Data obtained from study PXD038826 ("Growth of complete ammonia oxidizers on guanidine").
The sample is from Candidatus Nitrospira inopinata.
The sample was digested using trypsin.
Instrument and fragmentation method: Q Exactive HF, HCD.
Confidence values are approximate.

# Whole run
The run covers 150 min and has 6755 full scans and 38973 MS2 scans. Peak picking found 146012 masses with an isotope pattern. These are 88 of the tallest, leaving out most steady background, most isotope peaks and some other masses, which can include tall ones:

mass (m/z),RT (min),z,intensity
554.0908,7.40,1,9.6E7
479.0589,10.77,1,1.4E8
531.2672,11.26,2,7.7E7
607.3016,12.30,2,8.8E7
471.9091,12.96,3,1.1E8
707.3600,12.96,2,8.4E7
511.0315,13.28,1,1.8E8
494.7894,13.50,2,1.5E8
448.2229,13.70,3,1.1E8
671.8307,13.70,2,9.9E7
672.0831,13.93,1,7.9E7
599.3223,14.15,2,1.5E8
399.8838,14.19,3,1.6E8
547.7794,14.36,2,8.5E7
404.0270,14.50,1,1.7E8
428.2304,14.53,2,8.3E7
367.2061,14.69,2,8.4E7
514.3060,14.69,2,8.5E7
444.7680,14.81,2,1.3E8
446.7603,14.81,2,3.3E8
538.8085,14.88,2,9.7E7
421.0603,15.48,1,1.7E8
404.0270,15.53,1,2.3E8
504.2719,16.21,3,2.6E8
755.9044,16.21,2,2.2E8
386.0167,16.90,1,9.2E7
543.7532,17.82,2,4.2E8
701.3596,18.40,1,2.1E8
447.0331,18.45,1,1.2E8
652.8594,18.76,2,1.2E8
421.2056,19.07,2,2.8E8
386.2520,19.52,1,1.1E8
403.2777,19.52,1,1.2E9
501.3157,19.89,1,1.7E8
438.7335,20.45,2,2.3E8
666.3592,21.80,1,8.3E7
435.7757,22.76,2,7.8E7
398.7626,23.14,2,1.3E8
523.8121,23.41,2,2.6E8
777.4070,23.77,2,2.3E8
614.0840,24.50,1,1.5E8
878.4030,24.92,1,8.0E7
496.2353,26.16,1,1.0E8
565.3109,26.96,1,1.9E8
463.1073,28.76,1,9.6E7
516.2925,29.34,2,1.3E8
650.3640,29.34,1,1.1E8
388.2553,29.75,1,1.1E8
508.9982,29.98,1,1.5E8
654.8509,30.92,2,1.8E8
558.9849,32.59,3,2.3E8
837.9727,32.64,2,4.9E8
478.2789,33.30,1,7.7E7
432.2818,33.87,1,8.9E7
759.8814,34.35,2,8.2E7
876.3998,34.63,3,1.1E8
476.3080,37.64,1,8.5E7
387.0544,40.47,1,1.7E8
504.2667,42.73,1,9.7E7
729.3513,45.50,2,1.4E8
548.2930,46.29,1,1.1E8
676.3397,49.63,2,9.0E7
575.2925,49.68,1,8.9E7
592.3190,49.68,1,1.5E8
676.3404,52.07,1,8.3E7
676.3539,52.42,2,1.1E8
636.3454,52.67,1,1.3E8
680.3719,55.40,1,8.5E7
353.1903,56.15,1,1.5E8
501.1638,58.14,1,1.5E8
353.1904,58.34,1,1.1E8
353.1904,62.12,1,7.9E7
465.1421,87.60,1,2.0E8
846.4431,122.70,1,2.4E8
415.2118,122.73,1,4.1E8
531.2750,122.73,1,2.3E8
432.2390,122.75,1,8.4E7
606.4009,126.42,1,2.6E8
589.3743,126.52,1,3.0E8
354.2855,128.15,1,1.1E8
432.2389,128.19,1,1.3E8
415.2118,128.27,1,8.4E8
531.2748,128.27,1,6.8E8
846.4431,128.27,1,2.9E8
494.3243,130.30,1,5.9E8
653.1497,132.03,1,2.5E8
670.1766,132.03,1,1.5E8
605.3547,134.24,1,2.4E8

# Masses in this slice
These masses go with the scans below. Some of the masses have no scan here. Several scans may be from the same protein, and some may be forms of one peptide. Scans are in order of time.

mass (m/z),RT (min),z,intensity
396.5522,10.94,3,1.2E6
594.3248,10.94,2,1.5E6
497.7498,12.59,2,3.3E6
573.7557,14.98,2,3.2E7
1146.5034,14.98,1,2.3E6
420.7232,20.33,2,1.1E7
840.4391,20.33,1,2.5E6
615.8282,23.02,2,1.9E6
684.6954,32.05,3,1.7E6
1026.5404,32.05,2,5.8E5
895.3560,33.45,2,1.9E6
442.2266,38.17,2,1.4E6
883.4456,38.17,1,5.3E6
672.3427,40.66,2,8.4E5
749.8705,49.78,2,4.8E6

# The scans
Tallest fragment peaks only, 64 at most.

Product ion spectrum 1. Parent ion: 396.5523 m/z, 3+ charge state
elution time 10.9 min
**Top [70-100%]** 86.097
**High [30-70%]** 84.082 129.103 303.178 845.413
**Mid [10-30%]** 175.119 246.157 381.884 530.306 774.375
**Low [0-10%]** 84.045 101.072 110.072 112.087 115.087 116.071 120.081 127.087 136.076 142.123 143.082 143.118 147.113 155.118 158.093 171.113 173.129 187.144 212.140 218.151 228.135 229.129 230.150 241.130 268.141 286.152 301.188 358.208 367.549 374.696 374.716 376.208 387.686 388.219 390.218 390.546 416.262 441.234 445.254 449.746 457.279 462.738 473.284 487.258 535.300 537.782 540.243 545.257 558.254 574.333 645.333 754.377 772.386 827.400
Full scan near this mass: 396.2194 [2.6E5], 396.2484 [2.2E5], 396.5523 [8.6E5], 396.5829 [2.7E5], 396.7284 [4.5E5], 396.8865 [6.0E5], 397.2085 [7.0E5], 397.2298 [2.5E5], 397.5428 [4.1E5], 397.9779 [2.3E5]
Candidate: ITKAEDGGIGAR, very strong
Protein: Nitrite oxidoreductase, alpha subunit (nxrA, A0A0S4KRS1, Candidatus Nitrospira)
Marked peaks:
y1 +R	175.119
y2 +A	246.157
y3 +G	303.178
y4 +I	416.262
y5 +G	473.284
y6 +G	530.306
y7 +D	645.333
y8 +E	774.375
y9 +A	845.413
y10²⁺ +K	487.258
y11²⁺ +T	537.782
b8	772.386
y1-NH3	158.093
y2-NH3	229.129
y3-NH3	286.152
y9-H2O	827.400
b8-H2O	754.377
a2	187.144
precursor-H2O³⁺	390.546
internal-GI-CO	143.118
internal-GI	171.113
internal-TK-H2O	212.140
internal-GGI	228.135
internal-TK	230.150
internal-TKA	301.188
E-H2O immonium	84.045
K-NH3 immonium	84.082
L/I immonium	86.097
R-NH3 immonium	112.087

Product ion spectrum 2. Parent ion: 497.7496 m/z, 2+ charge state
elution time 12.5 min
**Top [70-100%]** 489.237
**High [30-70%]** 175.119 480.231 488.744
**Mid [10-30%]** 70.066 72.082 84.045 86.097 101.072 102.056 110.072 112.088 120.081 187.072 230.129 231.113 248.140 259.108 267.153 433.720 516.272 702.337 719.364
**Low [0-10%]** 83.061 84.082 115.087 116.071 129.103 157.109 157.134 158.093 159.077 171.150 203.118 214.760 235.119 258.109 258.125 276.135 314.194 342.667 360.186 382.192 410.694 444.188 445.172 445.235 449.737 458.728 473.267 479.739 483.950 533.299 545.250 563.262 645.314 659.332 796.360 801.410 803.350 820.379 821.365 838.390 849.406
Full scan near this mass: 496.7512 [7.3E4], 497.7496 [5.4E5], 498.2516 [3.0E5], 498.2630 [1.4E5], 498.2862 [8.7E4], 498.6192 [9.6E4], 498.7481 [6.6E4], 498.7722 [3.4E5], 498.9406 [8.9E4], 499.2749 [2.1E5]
Candidate: QFGEAMRR, strong
Protein: Tll0287-like domain-containing protein (NITINOP_0626, A0A0S4KMB6, Candidatus Nitrospira)
Marked peaks:
y1 +R	175.119
y4 +AMR	533.299
y4²⁺	267.153
y6 +GE	719.364
y6²⁺	360.186
y7²⁺ +F	433.720
b2 +QF	276.135
b7	820.379
b7²⁺	410.694
y1-H2O	157.109
y1-NH3	158.093
y2-NH3	314.194
y3-NH3	445.235
y4-NH3	516.272
y5-NH3	645.314
y6-NH3	702.337
y7-NH3	849.406
b2-H2O	258.125
b2-NH3	259.108
b4-H2O	444.188
b4-NH3	445.172
b7-NH3	803.350
a1	101.072
a2	248.140
precursor-H2O²⁺	488.744
precursor-NH3²⁺	489.237
internal-GE-CO	159.077
internal-GE	187.072
internal-GEA	258.109
E-H2O immonium	84.045
E immonium	102.056
R-NH3 immonium	112.088
F immonium	120.081

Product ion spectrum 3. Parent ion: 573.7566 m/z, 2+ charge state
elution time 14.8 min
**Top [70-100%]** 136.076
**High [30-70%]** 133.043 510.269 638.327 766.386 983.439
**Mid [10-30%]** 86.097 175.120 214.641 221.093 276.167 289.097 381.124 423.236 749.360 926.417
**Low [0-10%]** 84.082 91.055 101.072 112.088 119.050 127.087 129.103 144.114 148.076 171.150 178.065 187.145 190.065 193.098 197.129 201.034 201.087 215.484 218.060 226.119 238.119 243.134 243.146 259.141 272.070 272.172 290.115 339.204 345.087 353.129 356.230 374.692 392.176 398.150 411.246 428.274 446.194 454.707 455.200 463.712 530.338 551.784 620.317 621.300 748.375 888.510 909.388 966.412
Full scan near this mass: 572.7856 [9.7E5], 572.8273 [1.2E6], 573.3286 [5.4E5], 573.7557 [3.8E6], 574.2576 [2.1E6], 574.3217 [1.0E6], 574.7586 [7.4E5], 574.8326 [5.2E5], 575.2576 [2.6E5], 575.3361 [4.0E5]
Candidate: YGC(cam)QQSFTR, very strong
Protein: Nitrite oxidoreductase, alpha subunit (nxrA, A0A0S4KRS1, Candidatus Nitrospira)
Marked peaks:
y1 +R	175.120
y2 +T	276.167
y3 +F	423.236
y4 +S	510.269
y5 +Q	638.327
y6 +Q	766.386
y7 +C(cam)	926.417
y7²⁺	463.712
y8 +G	983.439
b2 +YG	221.093
b3 +C(cam)	381.124
y2-NH3	259.141
y5-H2O	620.317
y5-NH3	621.300
y6-H2O	748.375
y6-NH3	749.360
y6-H2O²⁺	374.692
y7-NH3	909.388
y7-H2O²⁺	454.707
y7-NH3²⁺	455.200
y8-NH3	966.412
a2	193.098
a3	353.129
internal-GC(cam)-CO	190.065
internal-GC(cam)	218.060
internal-C(cam)Q	289.097
Q immonium	101.072
R-NH3 immonium	112.088
C(cam) immonium	133.043
Y immonium	136.076

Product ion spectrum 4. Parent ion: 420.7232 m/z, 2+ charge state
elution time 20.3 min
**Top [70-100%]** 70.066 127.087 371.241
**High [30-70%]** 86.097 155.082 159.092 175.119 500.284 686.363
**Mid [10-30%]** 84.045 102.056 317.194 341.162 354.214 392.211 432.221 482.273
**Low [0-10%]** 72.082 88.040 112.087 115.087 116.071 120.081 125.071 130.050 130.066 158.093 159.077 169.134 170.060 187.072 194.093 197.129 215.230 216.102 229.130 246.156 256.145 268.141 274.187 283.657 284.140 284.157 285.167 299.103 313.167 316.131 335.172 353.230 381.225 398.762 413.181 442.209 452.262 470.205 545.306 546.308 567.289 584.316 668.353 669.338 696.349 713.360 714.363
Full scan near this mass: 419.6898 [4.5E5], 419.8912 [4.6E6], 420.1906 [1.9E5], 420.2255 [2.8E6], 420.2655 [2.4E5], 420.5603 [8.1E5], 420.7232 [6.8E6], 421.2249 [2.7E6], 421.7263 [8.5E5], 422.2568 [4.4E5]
Candidate: GPWEPVR, very strong
Protein: Nitrite oxidoreductase, alpha subunit (nxrA, A0A0S4KRS1, Candidatus Nitrospira)
Marked peaks:
y1 +R	175.119
y2 +V	274.187
y3 +P	371.241
y4 +E	500.284
y5 +W	686.363
y6²⁺ +P	392.211
b2 +GP	155.082
b3 +W	341.162
b4 +E	470.205
y1-NH3	158.093
y3-H2O	353.230
y3-NH3	354.214
y4-H2O	482.273
y5-H2O	668.353
y5-NH3	669.338
y5-NH3²⁺	335.172
a2	127.087
a3	313.167
a4	442.209
internal-PV-CO	169.134
internal-PV	197.129
internal-PW-CO	256.145
internal-PW	284.140
internal-WE	316.131
internal-PWE	413.181
P immonium	70.066
V immonium	72.082
E-H2O immonium	84.045
E immonium	102.056
R-NH3 immonium	112.087
W immonium	159.092
Probably mixed in: QRLADELDAAR/3 at m/z 419.89, with y2 246.156, b2 285.167, y3 317.194, y4 432.221, y5 545.306, b5 584.316, b6 713.360

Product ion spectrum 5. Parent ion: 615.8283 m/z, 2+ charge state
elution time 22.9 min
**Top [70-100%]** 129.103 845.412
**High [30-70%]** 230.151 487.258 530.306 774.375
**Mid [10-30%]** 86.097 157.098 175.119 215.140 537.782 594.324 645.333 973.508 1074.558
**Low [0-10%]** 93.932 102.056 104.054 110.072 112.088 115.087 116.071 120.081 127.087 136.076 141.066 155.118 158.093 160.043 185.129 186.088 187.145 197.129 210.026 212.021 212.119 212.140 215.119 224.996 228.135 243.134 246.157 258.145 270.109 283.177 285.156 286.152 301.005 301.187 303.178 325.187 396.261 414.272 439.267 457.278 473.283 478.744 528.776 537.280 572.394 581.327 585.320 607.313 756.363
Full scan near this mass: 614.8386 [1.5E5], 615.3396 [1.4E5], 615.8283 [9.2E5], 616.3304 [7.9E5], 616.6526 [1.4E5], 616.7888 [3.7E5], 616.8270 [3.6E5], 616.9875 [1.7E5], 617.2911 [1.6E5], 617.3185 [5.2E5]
Against scan 1, the neutral mass is about 43.01 Da heavier. Shared peaks include scan 1's y3, y5, y6, y7, y8, y9, y10²⁺ and y11²⁺.
Candidate: (carb)-ITKAEDGGIGAR, strong
Protein: Nitrite oxidoreductase, alpha subunit (nxrA, A0A0S4KRS1, Candidatus Nitrospira)
Marked peaks:
y1 +R	175.119
y2 +A	246.157
y3 +G	303.178
y5 +GI	473.283
y6 +G	530.306
y7 +D	645.333
y8 +E	774.375
y9 +A	845.412
y10 +K	973.508
y10²⁺	487.258
y11 +T	1074.558
y11²⁺	537.782
b1 +(carb)-I	157.098
b2 +T	258.145
b4 +KA	457.278
b11²⁺	528.776
y1-NH3	158.093
y3-NH3	286.152
y8-H2O	756.363
y10-NH3²⁺	478.744
b4-H2O	439.267
a1	129.103
a2	230.151
precursor-NH3²⁺	607.313
internal-GGI	228.135
internal-TKA-H2O	283.177
internal-GGIG	285.156
internal-TKA	301.187
L/I immonium	86.097
E immonium	102.056
R-NH3 immonium	112.088

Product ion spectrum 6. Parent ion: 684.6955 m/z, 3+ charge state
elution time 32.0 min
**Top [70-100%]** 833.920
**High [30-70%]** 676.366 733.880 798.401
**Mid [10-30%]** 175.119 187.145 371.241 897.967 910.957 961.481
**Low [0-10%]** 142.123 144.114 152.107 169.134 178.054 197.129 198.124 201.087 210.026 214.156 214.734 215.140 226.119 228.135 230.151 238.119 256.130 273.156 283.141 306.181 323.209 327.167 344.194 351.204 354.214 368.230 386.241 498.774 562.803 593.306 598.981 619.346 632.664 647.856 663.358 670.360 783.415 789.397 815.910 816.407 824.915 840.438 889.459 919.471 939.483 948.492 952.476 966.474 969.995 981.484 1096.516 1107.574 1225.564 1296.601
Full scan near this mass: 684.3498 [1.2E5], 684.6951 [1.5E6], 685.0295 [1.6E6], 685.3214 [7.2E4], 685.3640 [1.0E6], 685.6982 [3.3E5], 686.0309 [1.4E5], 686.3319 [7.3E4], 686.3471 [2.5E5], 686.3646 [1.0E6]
Relative to scan 1, the neutral mass is about 864.43 Da heavier. The peaks in common include that scan's y1. Shifted by that mass, divided by the ion's charge: that scan's y10²⁺ to 919.471 (y17²⁺ here), y11²⁺ to 969.995 (y18²⁺ here).
Candidate: ITK(carb)AEDGGIGARGPWEPVR, strong
Protein: Nitrite oxidoreductase, alpha subunit (nxrA, A0A0S4KRS1, Candidatus Nitrospira)
Marked peaks:
y1 +R	175.119
y3 +PV	371.241
y6 +PWE	783.415
y7 +G	840.438
y8²⁺ +R	498.774
y10²⁺ +GA	562.803
y11²⁺ +I	619.346
y12²⁺ +G	647.856
y13²⁺ +G	676.366
y14²⁺ +D	733.880
y15²⁺ +E	798.401
y16²⁺ +A	833.920
y17²⁺ +K(carb)	919.471
y18²⁺ +T	969.995
b2 +IT	215.140
b3 +K(carb)	386.241
b18²⁺	939.483
y3-NH3	354.214
y10-NH3	1107.574
y15-H2O²⁺	789.397
y16-H2O²⁺	824.915
y17-NH3²⁺	910.957
y18-NH3²⁺	961.481
b2-H2O	197.129
b3-H2O	368.230
a2	187.145
internal-AE	201.087
internal-GGI	228.135
internal-TK(carb)	273.156
internal-TK(carb)A	344.194

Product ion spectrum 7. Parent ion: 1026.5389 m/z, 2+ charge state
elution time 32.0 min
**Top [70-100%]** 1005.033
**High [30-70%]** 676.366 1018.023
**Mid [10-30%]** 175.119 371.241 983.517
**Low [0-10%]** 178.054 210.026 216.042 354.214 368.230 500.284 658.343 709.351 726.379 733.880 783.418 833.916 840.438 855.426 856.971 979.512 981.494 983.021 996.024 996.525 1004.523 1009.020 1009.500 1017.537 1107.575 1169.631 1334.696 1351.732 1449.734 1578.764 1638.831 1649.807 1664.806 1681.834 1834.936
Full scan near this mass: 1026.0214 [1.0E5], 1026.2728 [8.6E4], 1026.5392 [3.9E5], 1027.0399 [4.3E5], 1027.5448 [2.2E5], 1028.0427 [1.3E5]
Candidate: ITK(carb)AEDGGIGARGPWEPVR, weak or (carb)-ITKAEDGGIGARGPWEPVR, weak
The site of the modification is ambiguous.
Protein: Nitrite oxidoreductase, alpha subunit (nxrA, A0A0S4KRS1, Candidatus Nitrospira)
Marked peaks under the best match:
y1 +R	175.119
y3 +PV	371.241
y4 +E	500.284
y6 +PW	783.418
y7 +G	840.438
y13	1351.732
y13²⁺	676.366
y14²⁺ +D	733.880
y16²⁺ +AE	833.916
b16	1681.834
y3-NH3	354.214
y8-NH3	979.512
y10-NH3	1107.575
y13-NH3	1334.696
y14-NH3	1449.734
y15-NH3	1578.764
y16-NH3	1649.807
b3-H2O	368.230
b16-NH3	1664.806
precursor-H2O²⁺	1017.537
precursor-NH3²⁺	1018.023

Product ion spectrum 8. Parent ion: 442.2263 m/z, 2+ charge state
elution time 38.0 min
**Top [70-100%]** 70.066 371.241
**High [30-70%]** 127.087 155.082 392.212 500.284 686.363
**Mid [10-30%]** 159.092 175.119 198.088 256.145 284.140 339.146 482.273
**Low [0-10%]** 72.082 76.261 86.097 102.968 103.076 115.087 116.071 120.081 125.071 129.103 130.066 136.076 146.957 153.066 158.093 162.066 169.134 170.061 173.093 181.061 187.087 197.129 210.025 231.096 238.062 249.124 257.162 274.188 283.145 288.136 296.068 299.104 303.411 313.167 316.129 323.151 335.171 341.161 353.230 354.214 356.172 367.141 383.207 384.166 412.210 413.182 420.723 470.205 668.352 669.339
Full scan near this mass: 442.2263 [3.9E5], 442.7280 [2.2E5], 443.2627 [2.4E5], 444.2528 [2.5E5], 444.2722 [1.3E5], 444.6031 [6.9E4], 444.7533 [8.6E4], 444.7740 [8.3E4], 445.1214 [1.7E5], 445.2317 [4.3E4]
Compared with scan 4, this peptide measures about 43.01 Da heavier. Shared peaks include that scan's y1, y2, y3, y4, y5 and y6²⁺. Shifted by that mass: that scan's b2 to 198.088, b3 to 384.166.
Candidate: (carb)-GPWEPVR, strong
Protein: Nitrite oxidoreductase, alpha subunit (nxrA, A0A0S4KRS1, Candidatus Nitrospira)
Marked peaks:
y1 +R	175.119
y2 +V	274.188
y3 +P	371.241
y4 +E	500.284
y5 +W	686.363
y6²⁺ +P	392.212
b2 +(carb)-GP	198.088
b3 +W	384.166
y1-NH3	158.093
y2-NH3	257.162
y3-H2O	353.230
y3-NH3	354.214
y4-H2O	482.273
y5-H2O	668.352
y5-NH3	669.339
y5-NH3²⁺	335.171
y6-H2O²⁺	383.207
a3	356.172
internal-PV-CO	169.134
internal-PV	197.129
internal-PW-CO	256.145
internal-PW	284.140
internal-WE-CO	288.136
internal-WE	316.129
internal-PWE	413.182
P immonium	70.066
V immonium	72.082
W immonium	159.092

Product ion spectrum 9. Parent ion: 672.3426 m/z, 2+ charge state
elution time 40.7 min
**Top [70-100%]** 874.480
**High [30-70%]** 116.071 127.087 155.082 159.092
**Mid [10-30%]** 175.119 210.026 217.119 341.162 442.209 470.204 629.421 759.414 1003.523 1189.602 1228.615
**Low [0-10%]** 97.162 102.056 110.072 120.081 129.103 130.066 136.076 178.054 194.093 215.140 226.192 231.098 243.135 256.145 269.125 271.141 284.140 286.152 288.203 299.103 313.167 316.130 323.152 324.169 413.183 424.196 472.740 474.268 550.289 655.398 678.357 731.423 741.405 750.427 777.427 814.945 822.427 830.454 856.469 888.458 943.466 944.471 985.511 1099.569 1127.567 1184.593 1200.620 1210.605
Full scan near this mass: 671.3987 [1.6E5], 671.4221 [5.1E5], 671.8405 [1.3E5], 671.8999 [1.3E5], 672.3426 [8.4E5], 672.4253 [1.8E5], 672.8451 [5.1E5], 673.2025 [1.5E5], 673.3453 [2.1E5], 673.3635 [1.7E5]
Relative to scan 4, the neutral mass is about 503.24 Da heavier. Recurring here: that scan's b2, b3 and b4. Moved by the same mass: that scan's y1 to 678.357 (y6 here), y2 to 777.427 (y7 here), y3 to 874.480 (y8 here), y4 to 1003.523 (y9 here), y5 to 1189.602 (y10 here).
Candidate: GPWEPVRTGFTP, very strong
Protein: Nitrite oxidoreductase, alpha subunit (nxrA, A0A0S4KRS1, Candidatus Nitrospira)
Marked peaks:
y1 +P	116.071
y2 +T	217.119
y6	678.357
y7 +V	777.427
y8 +P	874.480
y9 +E	1003.523
y10 +W	1189.602
b2 +GP	155.082
b3 +W	341.162
b4 +E	470.204
b7 +PVR	822.427
b10 +TGF	1127.567
b11 +T	1228.615
y7-H2O	759.414
y8-H2O	856.469
y9-H2O	985.511
b3-H2O	323.152
b11-H2O	1210.605
a2	127.087
a3	313.167
a4	442.209
a10	1099.569
a11	1200.620
internal-PW-CO	256.145
internal-PW	284.140
internal-WE	316.130
internal-PWE	413.183
E immonium	102.056
F immonium	120.081
W immonium	159.092

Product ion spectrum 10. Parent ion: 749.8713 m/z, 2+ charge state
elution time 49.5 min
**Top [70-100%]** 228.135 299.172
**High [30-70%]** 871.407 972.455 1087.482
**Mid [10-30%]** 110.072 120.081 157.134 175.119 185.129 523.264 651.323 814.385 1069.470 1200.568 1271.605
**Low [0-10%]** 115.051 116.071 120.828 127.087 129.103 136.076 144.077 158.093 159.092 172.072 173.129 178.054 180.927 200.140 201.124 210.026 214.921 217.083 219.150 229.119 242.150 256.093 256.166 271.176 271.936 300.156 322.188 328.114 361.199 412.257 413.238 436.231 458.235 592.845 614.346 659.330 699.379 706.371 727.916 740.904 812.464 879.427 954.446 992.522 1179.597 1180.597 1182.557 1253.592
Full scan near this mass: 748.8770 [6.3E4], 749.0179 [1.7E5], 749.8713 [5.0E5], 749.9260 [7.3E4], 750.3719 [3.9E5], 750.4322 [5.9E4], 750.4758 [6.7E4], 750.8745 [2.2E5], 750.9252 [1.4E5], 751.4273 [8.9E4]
Candidate: (carb)-AIAIDTGYQSNFR, strong
Protein: Nitrite oxidoreductase, alpha subunit (nxrA, A0A0S4KRS1, Candidatus Nitrospira)
Marked peaks:
y1 +R	175.119
y2 +F	322.188
y3 +N	436.231
y4 +S	523.264
y5 +Q	651.323
y6 +Y	814.385
y7 +G	871.407
y8 +T	972.455
y9 +D	1087.482
y10 +I	1200.568
y11 +A	1271.605
b1 +(carb)-A	115.051
b2 +I	228.135
b3 +A	299.172
b4 +I	412.257
y1-NH3	158.093
y8-H2O	954.446
y9-H2O	1069.470
y10-H2O	1182.557
y11-H2O	1253.592
a2	200.140
a3	271.176
internal-IA-CO	157.134
internal-IA	185.129
internal-ID-CO	201.124
internal-DT	217.083
internal-ID	229.119
internal-AID	300.156
internal-IAID	413.238
F immonium	120.081
Y immonium	136.076

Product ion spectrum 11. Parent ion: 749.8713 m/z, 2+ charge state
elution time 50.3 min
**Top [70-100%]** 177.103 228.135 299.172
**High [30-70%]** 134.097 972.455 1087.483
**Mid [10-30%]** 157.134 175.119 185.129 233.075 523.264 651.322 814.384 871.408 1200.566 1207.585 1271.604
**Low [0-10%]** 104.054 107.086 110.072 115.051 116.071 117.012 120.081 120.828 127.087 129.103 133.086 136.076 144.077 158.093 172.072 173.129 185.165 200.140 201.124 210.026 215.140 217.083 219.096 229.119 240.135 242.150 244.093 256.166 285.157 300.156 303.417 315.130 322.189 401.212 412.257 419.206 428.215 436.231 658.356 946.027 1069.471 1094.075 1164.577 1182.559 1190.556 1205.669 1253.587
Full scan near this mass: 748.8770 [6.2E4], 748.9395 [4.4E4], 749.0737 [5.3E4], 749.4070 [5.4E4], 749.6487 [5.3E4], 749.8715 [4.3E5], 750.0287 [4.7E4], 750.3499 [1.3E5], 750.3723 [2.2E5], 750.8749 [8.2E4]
The same precursor as scan 10. The peaks in common include that scan's y4, y5, y6, y7, y8, y9, y10 and y11.
Candidate: (carb)-AIAIDTGYQSNFR, strong
Protein: Nitrite oxidoreductase, alpha subunit (nxrA, A0A0S4KRS1, Candidatus Nitrospira)
Marked peaks:
y1 +R	175.119
y2 +F	322.189
y3 +N	436.231
y4 +S	523.264
y5 +Q	651.322
y6 +Y	814.384
y7 +G	871.408
y8 +T	972.455
y9 +D	1087.483
y10 +I	1200.566
y11 +A	1271.604
b1 +(carb)-A	115.051
b2 +I	228.135
b3 +A	299.172
b4 +I	412.257
y1-NH3	158.093
y3-NH3	419.206
y9-H2O	1069.471
y10-H2O	1182.559
y11-H2O	1253.587
a2	200.140
internal-IA-CO	157.134
internal-IA	185.129
internal-ID-CO	201.124
internal-DT	217.083
internal-ID	229.119
internal-AID	300.156
F immonium	120.081
Y immonium	136.076

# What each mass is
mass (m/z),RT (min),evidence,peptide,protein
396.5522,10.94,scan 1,ITKAEDGGIGAR,nxrA
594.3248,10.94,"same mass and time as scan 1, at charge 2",ITKAEDGGIGAR,nxrA
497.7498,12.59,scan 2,QFGEAMRR,Tll0287-like domain-containing protein (A0A0S4KMB6)
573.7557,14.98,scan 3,YGC(cam)QQSFTR,nxrA
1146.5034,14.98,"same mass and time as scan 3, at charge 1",YGC(cam)QQSFTR,nxrA
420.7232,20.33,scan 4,GPWEPVR,nxrA
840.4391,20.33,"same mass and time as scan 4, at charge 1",GPWEPVR,nxrA
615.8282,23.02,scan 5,(carb)-ITKAEDGGIGAR,nxrA
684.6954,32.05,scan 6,ITK(carb)AEDGGIGARGPWEPVR,nxrA
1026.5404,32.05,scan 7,ITK(carb)AEDGGIGARGPWEPVR (site uncertain),nxrA
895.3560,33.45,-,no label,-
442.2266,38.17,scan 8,(carb)-GPWEPVR,nxrA
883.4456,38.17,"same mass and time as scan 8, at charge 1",(carb)-GPWEPVR,nxrA
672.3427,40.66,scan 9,GPWEPVRTGFTP,nxrA
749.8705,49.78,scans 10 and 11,(carb)-AIAIDTGYQSNFR,nxrA

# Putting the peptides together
- Scans 1, 3, 4, 5, 6, 7, 8, 9, 10 and 11: 6 peptides of Nitrite oxidoreductase, alpha subunit (nxrA, A0A0S4KRS1, Candidatus Nitrospira). These scans cover residues 1037-1058 and 1102-1125 of its 1145 residues.